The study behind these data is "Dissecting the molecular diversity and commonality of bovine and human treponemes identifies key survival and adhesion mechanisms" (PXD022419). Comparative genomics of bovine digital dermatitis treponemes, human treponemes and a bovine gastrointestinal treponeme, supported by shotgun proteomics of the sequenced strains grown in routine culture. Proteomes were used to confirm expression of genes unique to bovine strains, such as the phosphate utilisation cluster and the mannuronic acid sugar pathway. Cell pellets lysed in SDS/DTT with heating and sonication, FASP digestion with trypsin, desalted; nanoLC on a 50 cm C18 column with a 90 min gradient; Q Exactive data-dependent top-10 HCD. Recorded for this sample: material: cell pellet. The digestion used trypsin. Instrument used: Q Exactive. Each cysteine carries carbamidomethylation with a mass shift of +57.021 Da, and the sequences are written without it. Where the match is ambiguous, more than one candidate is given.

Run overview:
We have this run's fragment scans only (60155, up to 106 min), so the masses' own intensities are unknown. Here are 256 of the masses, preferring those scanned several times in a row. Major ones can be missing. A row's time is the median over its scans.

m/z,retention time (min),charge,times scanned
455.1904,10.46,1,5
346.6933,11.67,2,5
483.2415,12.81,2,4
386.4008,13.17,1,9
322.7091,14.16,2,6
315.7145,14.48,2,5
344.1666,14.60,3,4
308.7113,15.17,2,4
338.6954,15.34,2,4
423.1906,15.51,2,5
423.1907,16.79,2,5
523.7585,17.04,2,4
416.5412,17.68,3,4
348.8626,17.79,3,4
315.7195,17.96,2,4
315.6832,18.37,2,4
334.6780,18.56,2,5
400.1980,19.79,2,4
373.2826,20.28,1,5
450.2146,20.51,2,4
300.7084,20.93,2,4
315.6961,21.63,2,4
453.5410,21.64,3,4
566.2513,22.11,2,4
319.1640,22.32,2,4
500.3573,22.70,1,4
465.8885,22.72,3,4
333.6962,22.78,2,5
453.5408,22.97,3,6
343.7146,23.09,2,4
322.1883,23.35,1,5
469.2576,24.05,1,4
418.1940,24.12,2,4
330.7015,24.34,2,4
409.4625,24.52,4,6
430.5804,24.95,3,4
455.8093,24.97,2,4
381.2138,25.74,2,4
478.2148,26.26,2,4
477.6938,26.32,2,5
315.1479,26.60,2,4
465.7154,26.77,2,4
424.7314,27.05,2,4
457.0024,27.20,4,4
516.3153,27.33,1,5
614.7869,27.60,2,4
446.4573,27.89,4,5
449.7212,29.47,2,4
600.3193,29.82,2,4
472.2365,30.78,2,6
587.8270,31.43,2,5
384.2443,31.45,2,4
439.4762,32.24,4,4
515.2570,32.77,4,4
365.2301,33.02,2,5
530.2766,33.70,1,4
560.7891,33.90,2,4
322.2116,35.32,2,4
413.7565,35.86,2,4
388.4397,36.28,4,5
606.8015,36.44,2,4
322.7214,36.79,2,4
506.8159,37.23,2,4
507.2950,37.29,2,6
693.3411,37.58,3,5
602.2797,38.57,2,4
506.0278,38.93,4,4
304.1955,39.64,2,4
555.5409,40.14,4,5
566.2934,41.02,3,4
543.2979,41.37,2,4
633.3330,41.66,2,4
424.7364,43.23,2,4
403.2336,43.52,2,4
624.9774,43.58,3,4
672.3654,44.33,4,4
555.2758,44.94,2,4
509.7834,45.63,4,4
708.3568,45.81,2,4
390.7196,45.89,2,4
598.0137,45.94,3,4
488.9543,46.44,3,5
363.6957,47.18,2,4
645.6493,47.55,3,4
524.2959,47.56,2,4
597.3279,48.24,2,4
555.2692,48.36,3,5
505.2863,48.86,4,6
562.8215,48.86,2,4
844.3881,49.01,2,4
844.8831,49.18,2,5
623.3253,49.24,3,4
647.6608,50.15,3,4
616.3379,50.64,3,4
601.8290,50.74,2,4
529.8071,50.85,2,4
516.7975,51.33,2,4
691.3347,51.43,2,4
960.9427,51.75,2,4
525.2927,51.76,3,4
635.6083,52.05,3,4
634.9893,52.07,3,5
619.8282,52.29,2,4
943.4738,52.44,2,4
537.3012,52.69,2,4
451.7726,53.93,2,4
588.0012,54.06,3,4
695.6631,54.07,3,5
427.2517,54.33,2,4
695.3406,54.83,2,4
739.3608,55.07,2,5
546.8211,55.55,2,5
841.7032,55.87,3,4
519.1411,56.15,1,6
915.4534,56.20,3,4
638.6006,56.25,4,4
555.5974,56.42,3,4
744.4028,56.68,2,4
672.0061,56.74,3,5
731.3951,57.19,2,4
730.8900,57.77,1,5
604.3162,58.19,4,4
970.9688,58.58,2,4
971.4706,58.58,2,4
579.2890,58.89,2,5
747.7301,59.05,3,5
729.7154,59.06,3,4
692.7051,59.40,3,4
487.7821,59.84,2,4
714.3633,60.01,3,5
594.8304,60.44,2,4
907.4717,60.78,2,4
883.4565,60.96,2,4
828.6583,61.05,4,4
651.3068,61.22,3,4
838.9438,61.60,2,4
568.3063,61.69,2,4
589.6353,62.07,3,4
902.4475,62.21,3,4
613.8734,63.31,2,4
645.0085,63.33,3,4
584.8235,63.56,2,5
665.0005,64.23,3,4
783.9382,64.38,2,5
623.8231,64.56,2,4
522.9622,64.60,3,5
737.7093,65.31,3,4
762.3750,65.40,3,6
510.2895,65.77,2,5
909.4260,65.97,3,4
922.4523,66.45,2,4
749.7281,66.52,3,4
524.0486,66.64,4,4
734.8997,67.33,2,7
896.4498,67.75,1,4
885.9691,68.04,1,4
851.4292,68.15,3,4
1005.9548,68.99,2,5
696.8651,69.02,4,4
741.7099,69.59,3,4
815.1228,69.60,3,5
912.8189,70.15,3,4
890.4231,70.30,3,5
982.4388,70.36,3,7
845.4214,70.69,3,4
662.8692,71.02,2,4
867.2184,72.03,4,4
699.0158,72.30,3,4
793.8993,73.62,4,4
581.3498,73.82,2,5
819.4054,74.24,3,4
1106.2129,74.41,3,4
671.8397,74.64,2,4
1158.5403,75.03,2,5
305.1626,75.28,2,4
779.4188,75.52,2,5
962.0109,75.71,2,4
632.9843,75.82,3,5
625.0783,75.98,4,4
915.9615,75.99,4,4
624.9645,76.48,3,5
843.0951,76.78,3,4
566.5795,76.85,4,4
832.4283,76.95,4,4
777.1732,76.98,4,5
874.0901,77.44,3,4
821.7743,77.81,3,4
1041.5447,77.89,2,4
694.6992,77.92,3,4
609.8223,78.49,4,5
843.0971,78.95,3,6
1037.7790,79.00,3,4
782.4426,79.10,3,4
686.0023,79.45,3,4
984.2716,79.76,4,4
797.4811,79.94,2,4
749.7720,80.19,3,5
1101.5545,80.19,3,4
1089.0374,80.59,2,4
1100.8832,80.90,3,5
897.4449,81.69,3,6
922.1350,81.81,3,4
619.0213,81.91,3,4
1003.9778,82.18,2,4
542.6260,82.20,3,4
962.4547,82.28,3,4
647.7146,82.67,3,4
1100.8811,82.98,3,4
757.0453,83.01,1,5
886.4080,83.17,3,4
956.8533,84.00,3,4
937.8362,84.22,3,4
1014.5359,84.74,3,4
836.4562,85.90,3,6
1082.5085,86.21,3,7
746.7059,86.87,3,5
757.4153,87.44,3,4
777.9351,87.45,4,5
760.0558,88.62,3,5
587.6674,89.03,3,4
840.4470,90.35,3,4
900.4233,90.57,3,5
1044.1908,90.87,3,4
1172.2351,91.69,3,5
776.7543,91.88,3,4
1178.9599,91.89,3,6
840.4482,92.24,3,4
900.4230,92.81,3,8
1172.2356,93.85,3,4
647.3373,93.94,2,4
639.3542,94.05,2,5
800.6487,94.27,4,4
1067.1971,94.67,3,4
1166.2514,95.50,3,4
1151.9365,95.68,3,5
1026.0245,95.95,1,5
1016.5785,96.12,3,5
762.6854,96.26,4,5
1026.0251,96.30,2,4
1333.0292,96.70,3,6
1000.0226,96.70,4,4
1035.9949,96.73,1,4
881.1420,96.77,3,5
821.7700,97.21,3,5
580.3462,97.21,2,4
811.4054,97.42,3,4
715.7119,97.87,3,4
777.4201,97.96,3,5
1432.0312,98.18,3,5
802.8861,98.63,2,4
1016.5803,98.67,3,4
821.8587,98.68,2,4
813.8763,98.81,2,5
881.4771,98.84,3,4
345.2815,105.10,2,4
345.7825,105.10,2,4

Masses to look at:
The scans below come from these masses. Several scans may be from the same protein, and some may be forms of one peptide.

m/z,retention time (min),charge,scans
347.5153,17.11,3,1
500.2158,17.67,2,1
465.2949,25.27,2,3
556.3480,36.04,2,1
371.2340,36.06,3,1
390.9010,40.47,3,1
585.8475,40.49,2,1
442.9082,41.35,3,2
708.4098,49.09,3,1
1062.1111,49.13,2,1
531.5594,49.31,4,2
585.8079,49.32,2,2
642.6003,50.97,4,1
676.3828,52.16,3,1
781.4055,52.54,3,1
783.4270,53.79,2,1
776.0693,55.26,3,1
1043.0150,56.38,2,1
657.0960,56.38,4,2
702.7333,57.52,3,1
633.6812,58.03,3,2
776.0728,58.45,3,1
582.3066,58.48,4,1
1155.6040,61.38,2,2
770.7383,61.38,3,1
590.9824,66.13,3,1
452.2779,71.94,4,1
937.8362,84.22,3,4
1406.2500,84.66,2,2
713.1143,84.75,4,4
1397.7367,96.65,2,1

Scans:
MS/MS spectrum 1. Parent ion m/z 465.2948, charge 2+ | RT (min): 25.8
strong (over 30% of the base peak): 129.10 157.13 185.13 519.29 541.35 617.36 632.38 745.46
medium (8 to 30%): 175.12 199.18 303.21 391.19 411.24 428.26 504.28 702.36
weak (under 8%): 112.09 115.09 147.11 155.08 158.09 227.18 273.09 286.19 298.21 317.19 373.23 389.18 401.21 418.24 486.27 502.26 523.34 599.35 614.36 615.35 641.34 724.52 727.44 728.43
Peak identities:
y1 +K: 147.11
y2 +R: 303.21
y3 +D: 418.24
y4 +T: 519.29
y5 +L: 632.38
y6 +L: 745.46
y6²⁺: 373.23
b2 +AI: 185.13
b3 +L: 298.21
y1-H2O: 129.10
y2-NH3: 286.19
y3-NH3: 401.21
y4-NH3: 502.26
y5-H2O: 614.36
y5-NH3: 615.35
y6-H2O: 727.44
y6-NH3: 728.43
a2: 157.13
int IL-CO: 199.18
int IL: 227.18
int LTDR: 486.27
imm R-NH3: 112.09
Interpretation: AILLTDRK
Estimated confidence: confident, 99%
Close rivals: -
From: Electron transfer flavoprotein subunit beta (etfB, A0A0B7GYW9, Treponema phagedenis)

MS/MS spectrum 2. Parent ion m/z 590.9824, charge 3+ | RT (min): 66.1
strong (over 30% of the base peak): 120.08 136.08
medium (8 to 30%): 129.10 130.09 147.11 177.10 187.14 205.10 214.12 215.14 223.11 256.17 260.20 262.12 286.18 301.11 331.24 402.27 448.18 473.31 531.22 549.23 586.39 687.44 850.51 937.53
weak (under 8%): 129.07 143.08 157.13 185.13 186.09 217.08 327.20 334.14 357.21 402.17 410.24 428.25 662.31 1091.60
Peak identities:
y1 +K: 147.11
y2 +L: 260.20
y3 +A: 331.24
y4 +A: 402.27
y5 +A: 473.31
y6 +L: 586.39
y7 +T: 687.44
y8 +Y: 850.51
y9 +S: 937.53
b2 +FG: 205.10
b3 +G: 262.12
b5 +AD: 448.18
b6 +T: 549.23
b7 +L: 662.31
y1-H2O: 129.10
y1-NH3: 130.09
y11-H2O: 1091.60
b6-H2O: 531.22
a2: 177.10
int GA: 129.07
int AA: 143.08
int LA-CO: 157.13
int LA: 185.13
int GGA: 186.09
int TL-CO: 187.14
int AAA: 214.12
int TL: 215.14
int DT: 217.08
int LAA: 256.17
int TLA: 286.18
int GGAD: 301.11
int LAAA: 327.20
int TLAA: 357.21
imm F: 120.08
imm Y: 136.08
Interpretation: FGGADTLATSYTLAAALK
Estimated confidence: confident, 99%
Close rivals: -
From: Electron transfer flavoprotein subunit beta (etfB, A0A0B7GYW9, Treponema phagedenis)

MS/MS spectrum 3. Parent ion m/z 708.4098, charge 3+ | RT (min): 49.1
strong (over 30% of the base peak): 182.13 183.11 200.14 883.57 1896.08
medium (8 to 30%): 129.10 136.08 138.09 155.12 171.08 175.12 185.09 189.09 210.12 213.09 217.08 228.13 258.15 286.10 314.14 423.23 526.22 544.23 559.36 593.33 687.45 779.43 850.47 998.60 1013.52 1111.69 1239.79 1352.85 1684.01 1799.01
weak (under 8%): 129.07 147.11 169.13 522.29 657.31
Peak identities:
y1 +R: 175.12
y5: 559.36
y6 +K: 687.45
y8 +PV: 883.57
y9 +D: 998.60
y10 +L: 1111.69
y11 +K: 1239.79
y12 +I: 1352.85
y15 +TTE: 1684.01
y16 +D: 1799.01
y17 +P: 1896.08
b2 +QV: 228.13
b2-H2O: 210.12
a2: 200.14
int PD-CO: 185.09
int PD: 213.09
int PDT: 314.14
int PDTTE: 544.23
int PDTTEI: 657.31
Interpretation: QVPDTTEIKLDPVKGTLIR
Estimated confidence: confident, 99%
Close rivals: -
From: Electron transfer flavoprotein subunit beta (etfB, A0A0B7GYW9, Treponema phagedenis)
Likely also present: TDSTYASVAVFEK [z=2] - y1 147.11, b2 217.08, y3 423.23, y4 522.29, y5 593.33, y7 779.43, y8 850.47

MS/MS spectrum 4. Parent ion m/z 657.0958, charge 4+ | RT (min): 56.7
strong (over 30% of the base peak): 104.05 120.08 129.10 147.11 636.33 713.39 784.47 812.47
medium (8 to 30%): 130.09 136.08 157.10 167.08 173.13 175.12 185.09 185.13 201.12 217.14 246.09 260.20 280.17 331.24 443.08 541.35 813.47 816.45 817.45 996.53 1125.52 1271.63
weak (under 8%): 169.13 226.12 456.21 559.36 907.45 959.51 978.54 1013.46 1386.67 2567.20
Peak identities:
y1 +K: 147.11
y2 +L: 260.20
y3 +A: 331.24
y8: 816.45
y12: 1271.63
y12²⁺: 636.33
y17²⁺: 907.45
b5: 541.35
b7 +DG: 713.39
b8 +V: 812.47
b10 +PS: 996.53
y1-H2O: 129.10
y1-NH3: 130.09
b10-H2O: 978.54
a8: 784.47
int PDDK: 456.21
imm M: 104.05
Interpretation: GTLIRDGVPSIMNPDDKGGLEEALK
Estimated confidence: probable, 90%
Close rivals: -
From: Electron transfer flavoprotein subunit beta (etfB, A0A0B7GYW9, Treponema phagedenis)

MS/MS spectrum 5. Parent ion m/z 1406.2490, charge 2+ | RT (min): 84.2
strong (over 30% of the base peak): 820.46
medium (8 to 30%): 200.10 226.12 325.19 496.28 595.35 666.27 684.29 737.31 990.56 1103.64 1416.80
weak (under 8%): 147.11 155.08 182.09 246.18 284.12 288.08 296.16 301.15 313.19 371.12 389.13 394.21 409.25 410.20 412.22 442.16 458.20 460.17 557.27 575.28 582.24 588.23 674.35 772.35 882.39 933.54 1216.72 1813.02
Peak identities:
y1 +K: 147.11
y2 +V: 246.18
y3 +Y: 409.25
y4 +S: 496.28
y5 +V: 595.35
y7 +PQ: 820.46
y8 +L: 933.54
y9 +G: 990.56
y10 +L: 1103.64
y11 +L: 1216.72
y13 +AE: 1416.80
y17: 1813.02
b2 +QA: 200.10
b3 +I: 313.19
b8: 772.35
b2-H2O: 182.09
b3-NH3: 296.16
b4-H2O: 410.20
b7-NH3: 684.29
b9-H2O: 882.39
int GP: 155.08
int PQ: 226.12
int GPE: 284.12
int DGD: 288.08
int TAQ: 301.15
int PQV: 325.19
int DGDT: 389.13
int PQVS: 412.22
int PQVSY: 575.28
int PQVSYV: 674.35
Interpretation: QAIDGDTAQVGPEIAELLGLPQVSYVK
Estimated confidence: confident, 99%
Close rivals: -
From: Electron transfer flavoprotein subunit beta (etfB, A0A0B7GYW9, Treponema phagedenis)

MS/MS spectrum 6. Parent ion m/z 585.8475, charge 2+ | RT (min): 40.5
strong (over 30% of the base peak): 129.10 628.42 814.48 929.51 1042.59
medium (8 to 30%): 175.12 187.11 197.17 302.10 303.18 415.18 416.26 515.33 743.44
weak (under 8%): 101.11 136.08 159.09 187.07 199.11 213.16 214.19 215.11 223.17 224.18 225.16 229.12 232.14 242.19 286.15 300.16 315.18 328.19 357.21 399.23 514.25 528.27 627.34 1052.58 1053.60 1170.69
Peak identities:
y1 +R: 175.12
y2 +G: 232.14
y3 +A: 303.18
y4 +I: 416.26
y5 +V: 515.33
y6 +L: 628.42
y7 +D: 743.44
y8 +A: 814.48
y9 +D: 929.51
y10 +L: 1042.59
b2 +KL: 242.19
b3 +D: 357.21
y2-NH3: 215.11
y3-NH3: 286.15
b2-H2O: 224.18
b2-NH3: 225.16
a1: 101.11
a2: 214.19
prec: 1170.69
int DA: 187.07
int LV: 213.16
int LD: 229.12
int LDA: 300.16
int DAD: 302.10
int DLV: 328.19
int LDAD: 415.18
Interpretation: KLDADLVIAGR
Estimated confidence: confident, 99%
Close rivals: -
From: Electron transfer flavoprotein subunit beta (etfB, A0A0B7GYW9, Treponema phagedenis)

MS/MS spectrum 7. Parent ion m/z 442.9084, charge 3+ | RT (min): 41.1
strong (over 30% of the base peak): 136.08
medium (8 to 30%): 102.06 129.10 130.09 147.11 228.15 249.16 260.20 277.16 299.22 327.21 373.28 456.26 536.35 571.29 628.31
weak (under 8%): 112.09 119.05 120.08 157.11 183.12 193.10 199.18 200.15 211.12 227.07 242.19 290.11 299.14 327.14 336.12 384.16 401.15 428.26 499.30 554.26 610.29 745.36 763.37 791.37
Peak identities:
y1 +K: 147.11
y2 +L: 260.20
y3 +L: 373.28
y4 +Y: 536.35
b2 +RA: 228.15
b3 +V: 327.21
b4 +E: 456.26
b5 +D: 571.29
b6 +G: 628.31
b7 +Y: 791.37
y1-H2O: 129.10
y1-NH3: 130.09
y2-H2O: 242.19
b2-NH3: 211.12
b6-H2O: 610.29
a2: 200.15
a3: 299.22
a4: 428.26
a7: 763.37
int YL-CO: 249.16
int YL: 277.16
int YY-CO: 299.14
int YY: 327.14
int DGY: 336.12
int GYY: 384.16
imm E: 102.06
imm R-NH3: 112.09
imm Y: 136.08
Interpretation: RAVEDGYYLLK
Estimated confidence: confident, 99%
Close rivals: -
From: Electron transfer flavoprotein subunit beta (etfB, A0A0B7GYW9, Treponema phagedenis)

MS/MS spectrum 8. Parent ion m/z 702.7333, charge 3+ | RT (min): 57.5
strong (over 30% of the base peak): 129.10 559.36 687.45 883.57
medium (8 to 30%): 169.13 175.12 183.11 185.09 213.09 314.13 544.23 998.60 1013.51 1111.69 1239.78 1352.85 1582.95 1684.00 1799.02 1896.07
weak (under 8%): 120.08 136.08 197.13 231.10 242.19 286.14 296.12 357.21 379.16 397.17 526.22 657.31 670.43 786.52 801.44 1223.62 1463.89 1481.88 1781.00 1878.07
Relative to scan 3, this peptide measures about 17.03 Da lighter. The peaks in common include scan 3's y8, y9, y10, y11, y12, y15, y16 and y17.
Peak identities:
y1 +R: 175.12
y5: 559.36
y6 +K: 687.45
y7 +V: 786.52
y8 +P: 883.57
y9 +D: 998.60
y10 +L: 1111.69
y11 +K: 1239.78
y12 +I: 1352.85
y14 +TE: 1582.95
y15 +T: 1684.00
y16 +D: 1799.02
y17 +P: 1896.07
b11: 1223.62
y6-NH3: 670.43
y13-H2O: 1463.89
y16-H2O: 1781.00
y17-H2O: 1878.07
a2: 183.11
int VP-CO: 169.13
int PD-CO: 185.09
int VP: 197.13
int PD: 213.09
int TE: 231.10
int IK: 242.19
int PDT-H2O: 296.12
int PDT: 314.13
int KLD: 357.21
int PDTTE: 544.23
int PDTTEI: 657.31
Interpretation: (-17.03)-QVPDTTEIKLDPVKGTLIR
Estimated confidence: confident, 99%
Close rivals: -
From: Electron transfer flavoprotein subunit beta (etfB, A0A0B7GYW9, Treponema phagedenis)

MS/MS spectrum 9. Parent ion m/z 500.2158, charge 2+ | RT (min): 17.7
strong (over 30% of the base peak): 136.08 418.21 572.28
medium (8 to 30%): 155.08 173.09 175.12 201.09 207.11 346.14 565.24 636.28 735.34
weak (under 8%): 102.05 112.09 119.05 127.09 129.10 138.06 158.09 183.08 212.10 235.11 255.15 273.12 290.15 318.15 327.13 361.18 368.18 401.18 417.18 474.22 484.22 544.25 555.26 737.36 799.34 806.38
Peak identities:
y1 +R: 175.12
y2 +D: 290.15
y3 +A: 361.18
y4 +G: 418.21
y5 +M(+15.99): 565.24
y6 +A: 636.28
y7 +Y: 799.34
b2 +EA: 201.09
y1-NH3: 158.09
y2-NH3: 273.12
y4-NH3: 401.18
y6-CH4SO: 572.28
y7-CH4SO: 735.34
y8-CH4SO: 806.38
b2-H2O: 183.08
b3-H2O: 346.14
b4-H2O: 417.18
a1: 102.05
a2: 173.09
int AY-CO: 207.11
int AY: 235.11
imm R-NH3: 112.09
imm Y: 136.08
Interpretation: EAYAM(+15.99)GADR
Estimated confidence: confident, 99%
Close rivals: -
From: Electron transfer flavoprotein subunit beta (etfB, A0A0B7GYW9, Treponema phagedenis)

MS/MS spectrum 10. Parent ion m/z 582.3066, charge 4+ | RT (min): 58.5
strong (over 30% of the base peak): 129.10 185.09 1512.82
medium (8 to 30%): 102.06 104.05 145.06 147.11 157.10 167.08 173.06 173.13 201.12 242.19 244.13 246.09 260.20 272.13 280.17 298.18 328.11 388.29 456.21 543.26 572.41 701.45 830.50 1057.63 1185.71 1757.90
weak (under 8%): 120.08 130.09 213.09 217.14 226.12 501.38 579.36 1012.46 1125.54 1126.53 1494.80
Peak identities:
y1 +K: 147.11
y2 +L: 260.20
y3 +K: 388.29
y4 +L: 501.38
y5 +A: 572.41
y6 +E: 701.45
y7 +E: 830.50
y10 +GGL: 1057.63
y11 +K: 1185.71
y14 +PDD: 1512.82
y16 +MN: 1757.90
b2 +DG: 173.06
b3 +V: 272.13
b5 +PS: 456.21
y1-H2O: 129.10
y1-NH3: 130.09
y2-H2O: 242.19
y14-H2O: 1494.80
a2: 145.06
a3: 244.13
int GV: 157.10
int PS-H2O: 167.08
int SI-CO: 173.13
int PS: 185.09
int SI: 201.12
int PD: 213.09
int MN: 246.09
int PSI-H2O: 280.17
int PSI: 298.18
int PDD: 328.11
int PSIMN: 543.26
imm E: 102.06
imm M: 104.05
Interpretation: DGVPSIMNPDDKGGLEEALKLK
Estimated confidence: confident, 99%
Close rivals: -
From: Electron transfer flavoprotein subunit beta (etfB, A0A0B7GYW9, Treponema phagedenis)

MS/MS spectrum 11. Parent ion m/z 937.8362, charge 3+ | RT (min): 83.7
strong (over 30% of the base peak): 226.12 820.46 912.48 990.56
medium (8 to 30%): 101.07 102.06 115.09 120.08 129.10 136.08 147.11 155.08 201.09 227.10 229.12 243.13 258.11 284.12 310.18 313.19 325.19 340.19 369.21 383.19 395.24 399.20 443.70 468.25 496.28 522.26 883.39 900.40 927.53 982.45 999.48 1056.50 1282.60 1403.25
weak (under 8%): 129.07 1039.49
Same neutral mass as scan 5, in a different charge state and at about the same time. The peaks in common include scan 5's b3, y1, y4, y7 and y9.
Peak identities:
y1 +K: 147.11
y4 +SYV: 496.28
y7 +PQV: 820.46
y9 +GL: 990.56
b3 +QAI: 313.19
b9: 900.40
b10 +V: 999.48
b11 +G: 1056.50
b13 +PE: 1282.60
y1-H2O: 129.10
b9-NH3: 883.39
b10-NH3: 982.45
a1: 101.07
int GP: 155.08
int AE: 201.09
int PQ: 226.12
int PE: 227.10
int ID: 229.12
int EI: 243.13
int GPE: 284.12
int PQV: 325.19
int PEI: 340.19
int VGPE: 383.19
imm E: 102.06
imm Y: 136.08
Interpretation: QAIDGDTAQVGPEIAELLGLPQVSYVK
Estimated confidence: probable, 90%
Close rivals: -
From: Electron transfer flavoprotein subunit beta (etfB, A0A0B7GYW9, Treponema phagedenis)

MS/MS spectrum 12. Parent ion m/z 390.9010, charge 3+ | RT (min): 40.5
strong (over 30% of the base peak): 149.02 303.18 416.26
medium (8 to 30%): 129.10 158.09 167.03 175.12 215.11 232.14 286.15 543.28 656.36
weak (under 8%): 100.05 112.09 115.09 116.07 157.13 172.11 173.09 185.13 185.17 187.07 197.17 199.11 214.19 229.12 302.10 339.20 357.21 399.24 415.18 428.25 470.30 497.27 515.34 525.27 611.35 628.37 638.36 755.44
Same neutral mass as scan 6, in a different charge state and at about the same time. The peaks in common include that scan's b3, y1, y2, y3 and y4.
Peak identities:
y1 +R: 175.12
y2 +G: 232.14
y3 +A: 303.18
y4 +I: 416.26
b3 +KLD: 357.21
b4 +A: 428.25
b5 +D: 543.28
b6 +L: 656.36
b7 +V: 755.44
y1-NH3: 158.09
y2-NH3: 215.11
y3-NH3: 286.15
y4-NH3: 399.24
b3-H2O: 339.20
b5-H2O: 525.27
b6-H2O: 638.36
a2: 214.19
a6: 628.37
int IA-CO: 157.13
int IA: 185.13
int DA: 187.07
int LD: 229.12
int DAD: 302.10
int LDAD: 415.18
imm R-NH3: 112.09
Interpretation: KLDADLVIAGR
Estimated confidence: confident, 99%
Close rivals: -
From: Electron transfer flavoprotein subunit beta (etfB, A0A0B7GYW9, Treponema phagedenis)

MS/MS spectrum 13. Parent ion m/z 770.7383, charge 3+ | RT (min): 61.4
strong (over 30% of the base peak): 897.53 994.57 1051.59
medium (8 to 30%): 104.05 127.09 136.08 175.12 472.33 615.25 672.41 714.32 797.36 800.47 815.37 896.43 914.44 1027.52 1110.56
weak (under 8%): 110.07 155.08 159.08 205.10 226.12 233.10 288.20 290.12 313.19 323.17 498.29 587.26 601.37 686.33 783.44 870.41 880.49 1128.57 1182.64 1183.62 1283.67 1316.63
Peak identities:
y1 +R: 175.12
y2 +L: 288.20
y4 +AI: 472.33
y5 +E: 601.37
y6 +A: 672.41
y7 +Q: 800.47
y8 +P: 897.53
y9 +P: 994.57
y10 +G: 1051.59
y11 +M: 1182.64
b6: 615.25
b7 +V: 714.32
b8 +T: 815.37
b9 +V: 914.44
b10 +I: 1027.52
b11 +T: 1128.57
b13 +MG: 1316.63
y7-NH3: 783.44
y8-NH3: 880.49
b8-H2O: 797.36
b9-H2O: 896.43
b11-H2O: 1110.56
a2: 159.08
a6: 587.26
a7: 686.33
int GP-CO: 127.09
int GP: 155.08
int TM-CO: 205.10
int PQ: 226.12
int TM: 233.10
int TMG: 290.12
int PPQ: 323.17
imm M: 104.05
imm H: 110.07
imm Y: 136.08
Interpretation: DAYGAHVTVITMGPPQAEAILR
Estimated confidence: confident, 99%
Close rivals: -
From: Electron transfer flavoprotein subunit beta (etfB, A0A0B7GYW9, Treponema phagedenis)

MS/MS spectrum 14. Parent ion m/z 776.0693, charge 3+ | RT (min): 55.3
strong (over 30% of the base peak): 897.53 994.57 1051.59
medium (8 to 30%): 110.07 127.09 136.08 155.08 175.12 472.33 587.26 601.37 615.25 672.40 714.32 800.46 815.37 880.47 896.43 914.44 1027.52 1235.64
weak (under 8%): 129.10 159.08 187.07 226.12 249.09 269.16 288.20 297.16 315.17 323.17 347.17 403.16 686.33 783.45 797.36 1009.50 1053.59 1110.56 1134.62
Relative to scan 13, this peptide measures about 15.99 Da heavier. Shared peaks include scan 13's y1, y2, y4, y5, y6, y7, y9 and y10.
Peak identities:
y1 +R: 175.12
y2 +L: 288.20
y4 +AI: 472.33
y5 +E: 601.37
y6 +A: 672.40
y7 +Q: 800.46
y9 +PP: 994.57
y10 +G: 1051.59
b2 +DA: 187.07
b6: 615.25
b7 +V: 714.32
b8 +T: 815.37
b9 +V: 914.44
b10 +I: 1027.52
y11-CH4SO: 1134.62
b8-H2O: 797.36
b9-H2O: 896.43
b10-H2O: 1009.50
b11-H2O: 1110.56
a2: 159.08
a6: 587.26
a7: 686.33
int GP-CO: 127.09
int GP: 155.08
int PQ: 226.12
int TM(+15.99): 249.09
int PQA: 297.16
int PPQ: 323.17
imm H: 110.07
imm Y: 136.08
Interpretation: DAYGAHVTVITM(+15.99)GPPQAEAILR
Estimated confidence: confident, 99%
Close rivals: -
From: Electron transfer flavoprotein subunit beta (etfB, A0A0B7GYW9, Treponema phagedenis)

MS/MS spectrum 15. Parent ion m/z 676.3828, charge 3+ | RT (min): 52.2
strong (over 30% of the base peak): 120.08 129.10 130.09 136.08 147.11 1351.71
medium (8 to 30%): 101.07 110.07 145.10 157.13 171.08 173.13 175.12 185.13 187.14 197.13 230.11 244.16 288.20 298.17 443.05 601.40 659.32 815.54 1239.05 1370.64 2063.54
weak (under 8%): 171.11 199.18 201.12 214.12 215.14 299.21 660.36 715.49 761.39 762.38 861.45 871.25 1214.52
Peak identities:
y1 +K: 147.11
y6: 601.40
y8 +TL: 815.54
b9: 861.45
y1-H2O: 129.10
y1-NH3: 130.09
b7-H2O: 659.32
int AAA: 214.12
imm F: 120.08
imm Y: 136.08
Interpretation: KFGGADTLATSYTLAAALKK
Estimated confidence: possible, 60%
Close rivals: -
From: Electron transfer flavoprotein subunit beta (etfB, A0A0B7GYW9, Treponema phagedenis), if the peptide is right

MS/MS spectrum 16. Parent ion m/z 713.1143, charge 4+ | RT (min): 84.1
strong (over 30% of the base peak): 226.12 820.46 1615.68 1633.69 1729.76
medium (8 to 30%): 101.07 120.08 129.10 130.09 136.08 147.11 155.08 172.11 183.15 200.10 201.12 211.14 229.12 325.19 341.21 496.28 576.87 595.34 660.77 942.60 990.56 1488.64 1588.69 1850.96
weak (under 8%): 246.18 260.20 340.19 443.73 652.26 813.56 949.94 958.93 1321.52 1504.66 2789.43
Peak identities:
y1 +K: 147.11
y2 +V: 246.18
y4 +SY: 496.28
y5 +V: 595.34
y7 +PQ: 820.46
y9 +GL: 990.56
y17: 1850.96
b2 +QA: 200.10
b15: 1504.66
b16 +E: 1633.69
y1-H2O: 129.10
y1-NH3: 130.09
b16-H2O: 1615.68
b17-NH3: 1729.76
a1: 101.07
a2: 172.11
int GP: 155.08
int LP-CO: 183.15
int ID-CO: 201.12
int LP: 211.14
int PQ: 226.12
int ID: 229.12
int PQV: 325.19
imm Y: 136.08
Interpretation: QAIDGDTAQVGPEIAELLGLPQVSYVK, carrying a calcium ion in place of two protons (+37.947 Da) at an undetermined site
Estimated confidence: possible, 40%
Close rivals: -
From: Electron transfer flavoprotein subunit beta (etfB, A0A0B7GYW9, Treponema phagedenis), if the peptide is right

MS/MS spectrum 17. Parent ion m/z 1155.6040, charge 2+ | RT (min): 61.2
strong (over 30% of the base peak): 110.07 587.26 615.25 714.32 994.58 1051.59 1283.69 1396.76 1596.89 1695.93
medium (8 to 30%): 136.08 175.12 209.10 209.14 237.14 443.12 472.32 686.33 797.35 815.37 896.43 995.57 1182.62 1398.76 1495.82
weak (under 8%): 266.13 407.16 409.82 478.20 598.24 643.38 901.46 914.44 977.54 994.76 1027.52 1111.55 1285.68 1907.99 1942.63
Same neutral mass as scan 13, at another charge and at about the same time. The peaks in common include that scan's b8, b9, b10, y1, y4, y9, y10 and y11.
Peak identities:
y1 +R: 175.12
y4 +AIL: 472.32
y9: 994.58
y10 +G: 1051.59
y11 +M: 1182.62
y12 +T: 1283.69
y13 +I: 1396.76
y14 +V: 1495.82
y15 +T: 1596.89
y16 +V: 1695.93
b4: 407.16
b5 +A: 478.20
b6 +H: 615.25
b7 +V: 714.32
b8 +T: 815.37
b9 +V: 914.44
b10 +I: 1027.52
y9-NH3: 977.54
b8-H2O: 797.35
b9-H2O: 896.43
a6: 587.26
a7: 686.33
int AH: 209.10
int HV-CO: 209.14
int HV: 237.14
int GAH: 266.13
imm Y: 136.08
Interpretation: DAYGAHVTVITMGPPQAEAILR
Estimated confidence: confident, 99%
Close rivals: -
From: Electron transfer flavoprotein subunit beta (etfB, A0A0B7GYW9, Treponema phagedenis)

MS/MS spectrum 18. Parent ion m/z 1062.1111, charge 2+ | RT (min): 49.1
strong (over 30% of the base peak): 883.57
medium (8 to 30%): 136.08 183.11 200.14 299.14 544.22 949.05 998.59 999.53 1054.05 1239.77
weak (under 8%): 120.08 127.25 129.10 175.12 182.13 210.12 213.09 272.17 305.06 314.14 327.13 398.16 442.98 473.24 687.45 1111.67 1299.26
Same neutral mass as scan 3, at another charge and at about the same time. Shared peaks include that scan's y1, y6, y8, y9, y10 and y11.
Peak identities:
y1 +R: 175.12
y6: 687.45
y8 +PV: 883.57
y9 +D: 998.59
y10 +L: 1111.67
y11 +K: 1239.77
b2-H2O: 210.12
a2: 200.14
int PD: 213.09
int PDT: 314.14
int PDTTE: 544.22
Interpretation: QVPDTTEIKLDPVKGTLIR
Estimated confidence: probable, 90%
Close rivals: -
From: Electron transfer flavoprotein subunit beta (etfB, A0A0B7GYW9, Treponema phagedenis)

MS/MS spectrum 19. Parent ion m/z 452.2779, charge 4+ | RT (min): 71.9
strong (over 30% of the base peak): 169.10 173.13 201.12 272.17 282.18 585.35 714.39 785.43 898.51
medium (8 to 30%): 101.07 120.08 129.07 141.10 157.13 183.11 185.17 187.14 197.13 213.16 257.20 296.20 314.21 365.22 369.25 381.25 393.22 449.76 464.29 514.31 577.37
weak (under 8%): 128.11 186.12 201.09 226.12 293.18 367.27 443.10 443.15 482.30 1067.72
Peak identities:
y2 +PR: 272.17
y4 +NK: 514.31
y5 +A: 585.35
y5²⁺: 293.18
y6 +E: 714.39
y7 +A: 785.43
y7²⁺: 393.22
y8 +L: 898.51
y8²⁺: 449.76
b2 +VT: 201.12
b3 +L: 314.21
b5 +PA: 482.30
b2-H2O: 183.11
b3-H2O: 296.20
b5-H2O: 464.29
b6-H2O: 577.37
a2: 173.13
int PA-CO: 141.10
int PA: 169.10
int VL-CO: 185.17
int AE: 201.09
int VL: 213.16
int LPA: 282.18
Interpretation: VTLPALITVLAEANKPR
Estimated confidence: confident, 99%
Close rivals: -
From: Electron transfer flavoprotein subunit beta (etfB, A0A0B7GYW9, Treponema phagedenis)

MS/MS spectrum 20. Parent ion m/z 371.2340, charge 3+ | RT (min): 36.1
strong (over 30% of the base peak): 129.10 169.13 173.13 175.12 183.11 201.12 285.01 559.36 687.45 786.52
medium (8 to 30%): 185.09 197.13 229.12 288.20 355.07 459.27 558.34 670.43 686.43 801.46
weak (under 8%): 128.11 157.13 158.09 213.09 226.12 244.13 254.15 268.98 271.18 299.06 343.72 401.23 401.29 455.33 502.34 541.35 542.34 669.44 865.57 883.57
Against scan 3, the neutral mass is about 1011.53 Da lighter. Shared peaks include scan 3's y1, y5, y6 and y8.
Peak identities:
y1 +R: 175.12
y2 +I: 288.20
y3 +L: 401.29
y4 +T: 502.34
y5 +G: 559.36
y6 +K: 687.45
y7 +V: 786.52
y8 +P: 883.57
b2 +LD: 229.12
y1-NH3: 158.09
y2-NH3: 271.18
y5-H2O: 541.35
y6-H2O: 669.44
y6-NH3: 670.43
y8-H2O: 865.57
a2: 201.12
int PV-CO: 169.13
int DP-CO: 185.09
int PV: 197.13
int DP: 213.09
Interpretation: LDPVKGTLIR
Estimated confidence: confident, 99%
Close rivals: -
From: Electron transfer flavoprotein subunit beta (etfB, A0A0B7GYW9, Treponema phagedenis)
Likely also present: SIIDKVNAVR [z=3] - y4 459.27, y5 558.34, y6 686.43, y7 801.46

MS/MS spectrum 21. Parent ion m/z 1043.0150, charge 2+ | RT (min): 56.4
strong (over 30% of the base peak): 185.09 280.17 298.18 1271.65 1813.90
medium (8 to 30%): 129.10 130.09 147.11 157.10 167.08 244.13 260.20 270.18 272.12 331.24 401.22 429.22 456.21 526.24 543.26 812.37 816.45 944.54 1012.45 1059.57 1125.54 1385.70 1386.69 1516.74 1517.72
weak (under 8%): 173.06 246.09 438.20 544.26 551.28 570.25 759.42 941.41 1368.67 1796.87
Against scan 10, the neutral mass is about 241.18 Da lighter. Recurring here: scan 10's b2, b3, b5, y1 and y2. Shifted by that mass: that scan's y5 to 331.24 (y3 here), y10 to 816.45 (y8 here), y11 to 944.54 (y9 here), y14 to 1271.65 (y12 here), y16 to 1516.74 (y14 here).
Peak identities:
y1 +K: 147.11
y2 +L: 260.20
y3 +A: 331.24
y7: 759.42
y8 +G: 816.45
y9 +K: 944.54
y10 +D: 1059.57
y12 +PD: 1271.65
y13 +N: 1385.70
y14 +M: 1516.74
y17 +PSI: 1813.90
b2 +DG: 173.06
b3 +V: 272.12
b5 +PS: 456.21
y1-H2O: 129.10
y1-NH3: 130.09
y13-NH3: 1368.67
y17-NH3: 1796.87
b5-H2O: 438.20
b6-H2O: 551.28
a3: 244.13
int GV: 157.10
int PS-H2O: 167.08
int PS: 185.09
int MN: 246.09
int PSI-H2O: 280.17
int PSI: 298.18
int PSIM: 429.22
int PSIMN: 543.26
int PDDKGG: 570.25
Interpretation: DGVPSIMNPDDKGGLEEALK
Estimated confidence: confident, 99%
Close rivals: -
From: Electron transfer flavoprotein subunit beta (etfB, A0A0B7GYW9, Treponema phagedenis)

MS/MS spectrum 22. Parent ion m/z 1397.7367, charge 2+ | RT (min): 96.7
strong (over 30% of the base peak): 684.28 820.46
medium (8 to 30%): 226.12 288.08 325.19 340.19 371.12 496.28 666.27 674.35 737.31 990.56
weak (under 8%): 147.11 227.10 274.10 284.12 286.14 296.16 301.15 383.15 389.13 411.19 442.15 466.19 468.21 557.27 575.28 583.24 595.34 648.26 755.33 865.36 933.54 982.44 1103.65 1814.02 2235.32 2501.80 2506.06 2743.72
Compared with scan 5, the neutral mass is about 17.02 Da lighter. The peaks in common include that scan's y1, y4, y5, y7, y8, y9 and y10. Moved by the same mass: scan 5's b3 to 296.16, b8 to 755.33.
Peak identities:
y1 +K: 147.11
y4 +SYV: 496.28
y5 +V: 595.34
y7 +PQ: 820.46
y8 +L: 933.54
y9 +G: 990.56
y10 +L: 1103.65
b3 +(-17.03)-QAI: 296.16
b4 +D: 411.19
b5 +G: 468.21
b6 +D: 583.24
b7 +T: 684.28
b8 +A: 755.33
b10 +QV: 982.44
b7-H2O: 666.27
b8-H2O: 737.31
b9-H2O: 865.36
int PQ: 226.12
int PE: 227.10
int GDT: 274.10
int GPE: 284.12
int IDG: 286.14
int DGD: 288.08
int TAQ: 301.15
int PQV: 325.19
int PEI: 340.19
int DGDT: 389.13
int PQVSY: 575.28
int PQVSYV: 674.35
Interpretation: (-17.03)-QAIDGDTAQVGPEIAELLGLPQVSYVK
Estimated confidence: confident, 99%
Close rivals: -
From: Electron transfer flavoprotein subunit beta (etfB, A0A0B7GYW9, Treponema phagedenis)

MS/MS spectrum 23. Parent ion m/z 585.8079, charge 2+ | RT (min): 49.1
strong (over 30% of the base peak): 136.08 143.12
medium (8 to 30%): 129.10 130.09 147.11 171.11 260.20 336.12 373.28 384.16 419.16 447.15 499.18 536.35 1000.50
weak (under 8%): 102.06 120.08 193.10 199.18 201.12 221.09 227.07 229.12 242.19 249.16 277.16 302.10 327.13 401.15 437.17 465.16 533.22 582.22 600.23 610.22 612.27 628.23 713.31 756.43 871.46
Relative to scan 7, the neutral mass is about 156.10 Da lighter. Recurring here: that scan's y1, y2, y3 and y4. Shifted by that mass: scan 7's b3 to 171.11 (b2 here).
Peak identities:
y1 +K: 147.11
y2 +L: 260.20
y3 +L: 373.28
y4 +Y: 536.35
y6 +GY: 756.43
y7 +D: 871.46
y8 +E: 1000.50
b2 +AV: 171.11
y1-H2O: 129.10
y1-NH3: 130.09
y2-H2O: 242.19
a2: 143.12
int GY-CO: 193.10
int VE-CO: 201.12
int GY: 221.09
int VE: 229.12
int YL-CO: 249.16
int YL: 277.16
int EDG: 302.10
int YY: 327.13
int DGY: 336.12
int GYY: 384.16
int EDGY: 465.16
int DGYY: 499.18
imm E: 102.06
imm Y: 136.08
Interpretation: AVEDGYYLLK
Estimated confidence: confident, 99%
Close rivals: -
From: Electron transfer flavoprotein subunit beta (etfB, A0A0B7GYW9, Treponema phagedenis)

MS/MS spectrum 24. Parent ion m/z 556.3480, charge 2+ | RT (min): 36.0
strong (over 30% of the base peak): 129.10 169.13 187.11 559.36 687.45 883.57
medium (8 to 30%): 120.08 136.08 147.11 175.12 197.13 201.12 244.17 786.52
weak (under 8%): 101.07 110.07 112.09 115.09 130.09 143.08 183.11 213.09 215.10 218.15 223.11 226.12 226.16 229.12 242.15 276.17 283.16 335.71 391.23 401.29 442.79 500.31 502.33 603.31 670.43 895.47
Same neutral mass as scan 20, at another charge and at about the same time. The peaks in common include scan 20's b2, y1, y3, y4, y5, y6, y7 and y8.
Peak identities:
y1 +R: 175.12
y3 +LI: 401.29
y4 +T: 502.33
y5 +G: 559.36
y6 +K: 687.45
y7 +V: 786.52
y8 +P: 883.57
b2 +LD: 229.12
y6-NH3: 670.43
y6-NH3²⁺: 335.71
a2: 201.12
int PV-CO: 169.13
int PV: 197.13
int DP: 213.09
imm R-NH3: 112.09
Interpretation: LDPVKGTLIR
Estimated confidence: confident, 99%
Close rivals: -
From: Electron transfer flavoprotein subunit beta (etfB, A0A0B7GYW9, Treponema phagedenis)

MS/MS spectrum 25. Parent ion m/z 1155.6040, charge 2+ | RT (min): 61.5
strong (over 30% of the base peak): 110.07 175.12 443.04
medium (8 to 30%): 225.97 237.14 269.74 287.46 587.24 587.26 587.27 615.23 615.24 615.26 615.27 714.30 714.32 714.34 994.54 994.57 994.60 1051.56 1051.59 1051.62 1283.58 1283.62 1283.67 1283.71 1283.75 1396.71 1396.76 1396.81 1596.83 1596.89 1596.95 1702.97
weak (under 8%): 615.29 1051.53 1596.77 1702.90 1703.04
The same precursor as scan 17 and at about the same time. Recurring here: scan 17's b6, b7, y1, y9, y10, y12, y13 and y15.
Peak identities:
y1 +R: 175.12
y9: 994.57
y10 +G: 1051.59
y12 +TM: 1283.67
y13 +I: 1396.76
y15 +TV: 1596.89
b6: 615.26
b7 +V: 714.32
a6: 587.26
imm H: 110.07
Interpretation: DAYGAHVTVITMGPPQAEAILR
Estimated confidence: probable, 90%
Close rivals: -
From: Electron transfer flavoprotein subunit beta (etfB, A0A0B7GYW9, Treponema phagedenis)

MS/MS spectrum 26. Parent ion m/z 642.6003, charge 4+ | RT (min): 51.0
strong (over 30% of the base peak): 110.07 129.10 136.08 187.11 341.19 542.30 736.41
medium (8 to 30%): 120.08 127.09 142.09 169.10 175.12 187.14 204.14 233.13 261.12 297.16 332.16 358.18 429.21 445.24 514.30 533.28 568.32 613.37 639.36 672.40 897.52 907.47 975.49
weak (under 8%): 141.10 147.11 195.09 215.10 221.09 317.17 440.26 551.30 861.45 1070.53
Compared with scan 13, this peptide measures about 257.18 Da heavier. Shared peaks include that scan's y1, y6 and y8.
Peak identities:
y1 +R: 175.12
y6: 672.40
y8 +PQ: 897.52
y8-H2O²⁺: 440.26
b19-NH3²⁺: 975.49
int PQA: 297.16
imm H: 110.07
imm Y: 136.08
Interpretation: LKDAYGAHVTVITM(+15.99)GPPQAEAILR
Estimated confidence: possible, 60%
Close rivals: -
From: Electron transfer flavoprotein subunit beta (etfB, A0A0B7GYW9, Treponema phagedenis), if the peptide is right
Likely also present: DVPPYALVYGNPAQVHGK [z=3] - y1 147.11, y2 204.14, b2 215.10, y3 341.19, y5 568.32, y6 639.36, y7 736.41, y9 907.47

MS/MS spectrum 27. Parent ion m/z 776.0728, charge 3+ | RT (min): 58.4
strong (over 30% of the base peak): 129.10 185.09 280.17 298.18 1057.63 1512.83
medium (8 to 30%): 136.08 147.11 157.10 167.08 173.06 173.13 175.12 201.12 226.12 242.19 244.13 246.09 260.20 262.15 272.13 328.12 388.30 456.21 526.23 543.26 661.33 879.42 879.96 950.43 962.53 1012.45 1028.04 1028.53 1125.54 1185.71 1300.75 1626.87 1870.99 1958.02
The same neutral mass as scan 10, at another charge and at about the same time. The peaks in common include that scan's b3, b5, y1, y2, y3, y10, y11 and y14.
Peak identities:
y1 +K: 147.11
y2 +L: 260.20
y3 +K: 388.30
y10: 1057.63
y11 +K: 1185.71
y12 +D: 1300.75
y14 +PD: 1512.83
y15 +N: 1626.87
y17 +IM: 1870.99
y18 +S: 1958.02
y19²⁺ +P: 1028.04
b2 +DG: 173.06
b3 +V: 272.13
b5 +PS: 456.21
y1-H2O: 129.10
y2-H2O: 242.19
a3: 244.13
int PSI-H2O: 280.17
int PSI: 298.18
int PDD: 328.12
int PSIMN: 543.26
Interpretation: DGVPSIMNPDDKGGLEEALKLK
Estimated confidence: confident, 99%
Close rivals: -
From: Electron transfer flavoprotein subunit beta (etfB, A0A0B7GYW9, Treponema phagedenis)

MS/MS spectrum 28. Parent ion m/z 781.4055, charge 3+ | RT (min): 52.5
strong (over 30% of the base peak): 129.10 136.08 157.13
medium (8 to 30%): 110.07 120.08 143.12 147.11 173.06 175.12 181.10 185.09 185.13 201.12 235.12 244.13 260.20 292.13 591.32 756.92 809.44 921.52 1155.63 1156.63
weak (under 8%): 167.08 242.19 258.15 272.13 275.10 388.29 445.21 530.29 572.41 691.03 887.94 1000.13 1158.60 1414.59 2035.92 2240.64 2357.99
Relative to scan 10, the neutral mass is about 16.00 Da heavier. The peaks in common include scan 10's b2, b3, y1, y2, y3 and y5.
Peak identities:
y1 +K: 147.11
y2 +L: 260.20
y3 +K: 388.29
y5 +AL: 572.41
y14²⁺: 756.92
y19³⁺: 691.03
b2 +DG: 173.06
b3 +V: 272.13
y1-H2O: 129.10
y2-H2O: 242.19
a3: 244.13
Interpretation: DGVPSIM(+15.99)NPDDKGGLEEALKLK
Estimated confidence: probable, 90%
Close rivals: -
From: Electron transfer flavoprotein subunit beta (etfB, A0A0B7GYW9, Treponema phagedenis)

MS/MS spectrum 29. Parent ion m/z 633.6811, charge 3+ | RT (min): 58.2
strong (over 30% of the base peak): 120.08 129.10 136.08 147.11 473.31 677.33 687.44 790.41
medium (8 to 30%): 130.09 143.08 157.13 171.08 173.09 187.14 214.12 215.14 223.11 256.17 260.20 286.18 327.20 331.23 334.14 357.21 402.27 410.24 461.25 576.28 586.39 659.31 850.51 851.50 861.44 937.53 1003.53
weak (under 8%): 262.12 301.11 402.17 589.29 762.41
Compared with scan 2, the neutral mass is about 128.10 Da heavier. Recurring here: scan 2's y2, y3, y4, y5, y6, y7, y8 and y9. Shifted by that mass: scan 2's b5 to 576.28 (b6 here), b6 to 677.33 (b7 here), b7 to 790.41 (b8 here).
Peak identities:
y1 +K: 147.11
y2 +L: 260.20
y3 +A: 331.23
y4 +A: 402.27
y5 +A: 473.31
y6 +L: 586.39
y7 +T: 687.44
y8 +Y: 850.51
y9 +S: 937.53
b5: 461.25
b6 +D: 576.28
b7 +T: 677.33
b8 +L: 790.41
b9 +A: 861.44
y1-H2O: 129.10
y1-NH3: 130.09
b7-H2O: 659.31
a8: 762.41
int AA: 143.08
int AT: 173.09
int TL-CO: 187.14
int AAA: 214.12
int TL: 215.14
int LAA: 256.17
int FGG: 262.12
int TLA: 286.18
int GGAD: 301.11
int LAAA: 327.20
int TLAA: 357.21
imm F: 120.08
imm Y: 136.08
Interpretation: KFGGADTLATSYTLAAALK
Estimated confidence: confident, 99%
Close rivals: -
From: Electron transfer flavoprotein subunit beta (etfB, A0A0B7GYW9, Treponema phagedenis)

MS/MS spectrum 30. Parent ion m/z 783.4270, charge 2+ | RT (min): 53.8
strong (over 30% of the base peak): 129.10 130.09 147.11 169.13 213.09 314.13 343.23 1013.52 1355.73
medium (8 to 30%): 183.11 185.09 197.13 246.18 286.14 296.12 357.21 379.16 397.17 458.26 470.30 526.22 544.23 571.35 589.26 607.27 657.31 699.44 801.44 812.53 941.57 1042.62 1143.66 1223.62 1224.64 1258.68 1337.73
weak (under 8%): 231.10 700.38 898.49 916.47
Relative to scan 8, this peptide measures about 540.34 Da lighter. The peaks in common include scan 8's b11. Shifted by that mass: scan 8's y6 to 147.11 (y1 here), y7 to 246.18 (y2 here), y8 to 343.23 (y3 here), y9 to 458.26 (y4 here), y10 to 571.35 (y5 here).
Peak identities:
y1 +K: 147.11
y2 +V: 246.18
y3 +P: 343.23
y4 +D: 458.26
y5 +L: 571.35
y6 +K: 699.44
y7 +I: 812.53
y8 +E: 941.57
y9 +T: 1042.62
y10 +T: 1143.66
y11 +D: 1258.68
y12 +P: 1355.73
b11: 1223.62
y1-H2O: 129.10
y1-NH3: 130.09
y12-H2O: 1337.73
b6-H2O: 607.27
a2: 183.11
int VP-CO: 169.13
int PD-CO: 185.09
int VP: 197.13
int PD: 213.09
int TE: 231.10
int PDT-H2O: 296.12
int PDT: 314.13
int KLD: 357.21
int IKLD: 470.30
int PDTTE: 544.23
int PDTTEI: 657.31
Interpretation: (-17.03)-QVPDTTEIKLDPVK
Estimated confidence: confident, 99%
Close rivals: -
From: Electron transfer flavoprotein subunit beta (etfB, A0A0B7GYW9, Treponema phagedenis)

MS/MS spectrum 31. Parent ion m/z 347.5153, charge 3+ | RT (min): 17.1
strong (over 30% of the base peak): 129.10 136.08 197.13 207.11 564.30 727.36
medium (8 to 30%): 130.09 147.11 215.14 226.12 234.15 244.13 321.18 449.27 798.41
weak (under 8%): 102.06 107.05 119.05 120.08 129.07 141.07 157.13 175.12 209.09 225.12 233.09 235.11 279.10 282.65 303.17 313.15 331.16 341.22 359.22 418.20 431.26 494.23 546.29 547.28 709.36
Peak identities:
y1 +K: 147.11
y2 +S: 234.15
y3 +S: 321.18
y4 +K: 449.27
y5 +D: 564.30
y5²⁺: 282.65
y6 +Y: 727.36
y7 +A: 798.41
y1-H2O: 129.10
y1-NH3: 130.09
y3-H2O: 303.17
y4-H2O: 431.26
y5-H2O: 546.29
y5-NH3: 547.28
y6-H2O: 709.36
b2-H2O: 225.12
a1: 102.06
a2: 215.14
int AY-CO: 207.11
int AY: 235.11
int DK: 244.13
int YD: 279.10
int DKS-H2O: 313.15
int DKS: 331.16
int DKSS: 418.20
int YDKS: 494.23
imm Y: 136.08
Interpretation: ELAYDKSSK
Estimated confidence: confident, 99%
Close rivals: -
From: Electron transfer flavoprotein subunit beta (etfB, A0A0B7GYW9, Treponema phagedenis)

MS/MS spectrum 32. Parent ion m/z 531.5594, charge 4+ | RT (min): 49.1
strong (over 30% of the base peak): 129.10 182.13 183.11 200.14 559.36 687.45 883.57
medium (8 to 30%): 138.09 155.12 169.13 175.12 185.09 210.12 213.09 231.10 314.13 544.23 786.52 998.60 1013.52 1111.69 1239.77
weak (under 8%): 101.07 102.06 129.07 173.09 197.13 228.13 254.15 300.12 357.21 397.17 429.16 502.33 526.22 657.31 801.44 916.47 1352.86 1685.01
The same neutral mass as scan 18, in a different charge state and at about the same time. Shared peaks include that scan's y1, y6, y8, y9 and y10.
Peak identities:
y1 +R: 175.12
y4 +TLI: 502.33
y5 +G: 559.36
y6 +K: 687.45
y7 +V: 786.52
y8 +P: 883.57
y9 +D: 998.60
y10 +L: 1111.69
y12 +IK: 1352.86
b2 +QV: 228.13
b2-H2O: 210.12
a1: 101.07
a2: 200.14
int VP-CO: 169.13
int PD-CO: 185.09
int VP: 197.13
int PD: 213.09
int TE: 231.10
int PDT: 314.13
int KLD: 357.21
int PDTTE: 544.23
int PDTTEI: 657.31
imm E: 102.06
Interpretation: QVPDTTEIKLDPVKGTLIR
Estimated confidence: confident, 99%
Close rivals: -
From: Electron transfer flavoprotein subunit beta (etfB, A0A0B7GYW9, Treponema phagedenis)

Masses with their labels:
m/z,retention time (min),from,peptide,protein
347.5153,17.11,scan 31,ELAYDKSSK,etfB
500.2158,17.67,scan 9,EAYAM(+15.99)GADR,etfB
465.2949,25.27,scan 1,AILLTDRK,etfB
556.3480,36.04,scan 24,LDPVKGTLIR,etfB
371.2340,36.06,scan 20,LDPVKGTLIR,etfB
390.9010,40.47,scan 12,KLDADLVIAGR,etfB
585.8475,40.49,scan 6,KLDADLVIAGR,etfB
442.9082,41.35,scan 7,RAVEDGYYLLK,etfB
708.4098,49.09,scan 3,QVPDTTEIKLDPVKGTLIR,etfB
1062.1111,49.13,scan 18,QVPDTTEIKLDPVKGTLIR,etfB
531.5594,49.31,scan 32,QVPDTTEIKLDPVKGTLIR,etfB
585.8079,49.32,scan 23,AVEDGYYLLK,etfB
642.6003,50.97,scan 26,LKDAYGAHVTVITM(+15.99)GPPQAEAILR (uncertain),"etfB, if the peptide is right"
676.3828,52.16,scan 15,KFGGADTLATSYTLAAALKK (uncertain),"etfB, if the peptide is right"
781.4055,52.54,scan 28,DGVPSIM(+15.99)NPDDKGGLEEALKLK,etfB
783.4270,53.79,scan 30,(-17.03)-QVPDTTEIKLDPVK,etfB
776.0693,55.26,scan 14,DAYGAHVTVITM(+15.99)GPPQAEAILR,etfB
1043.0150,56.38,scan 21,DGVPSIMNPDDKGGLEEALK,etfB
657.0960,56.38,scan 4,GTLIRDGVPSIMNPDDKGGLEEALK,etfB
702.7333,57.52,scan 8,(-17.03)-QVPDTTEIKLDPVKGTLIR,etfB
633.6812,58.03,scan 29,KFGGADTLATSYTLAAALK,etfB
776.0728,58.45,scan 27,DGVPSIMNPDDKGGLEEALKLK,etfB
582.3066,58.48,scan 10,DGVPSIMNPDDKGGLEEALKLK,etfB
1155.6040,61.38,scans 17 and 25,DAYGAHVTVITMGPPQAEAILR,etfB
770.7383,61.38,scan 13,DAYGAHVTVITMGPPQAEAILR,etfB
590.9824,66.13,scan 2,FGGADTLATSYTLAAALK,etfB
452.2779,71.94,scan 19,VTLPALITVLAEANKPR,etfB
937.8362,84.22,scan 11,QAIDGDTAQVGPEIAELLGLPQVSYVK,etfB
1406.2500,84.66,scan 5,QAIDGDTAQVGPEIAELLGLPQVSYVK,etfB
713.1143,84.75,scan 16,"QAIDGDTAQVGPEIAELLGLPQVSYVK and a calcium ion in place of two protons (+37.947 Da), position not fixed by the fragments (only a guess)","etfB, if the peptide is right"
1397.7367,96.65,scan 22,(-17.03)-QAIDGDTAQVGPEIAELLGLPQVSYVK,etfB

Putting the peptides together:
- Scans 1, 2, 3, 4, 5, 6, 7, 8, 9, 10, 11, 12, 13, 14, 17, 18, 19, 20, 21, 22, 23, 24, 25, 27, 28, 29, 30, 31 and 32: 17 peptides of Electron transfer flavoprotein subunit beta (etfB, A0A0B7GYW9, Treponema phagedenis). These scans cover residues 9-153 and 159-186 of its 261 residues. Scans 15, 16 and 26 may belong here too.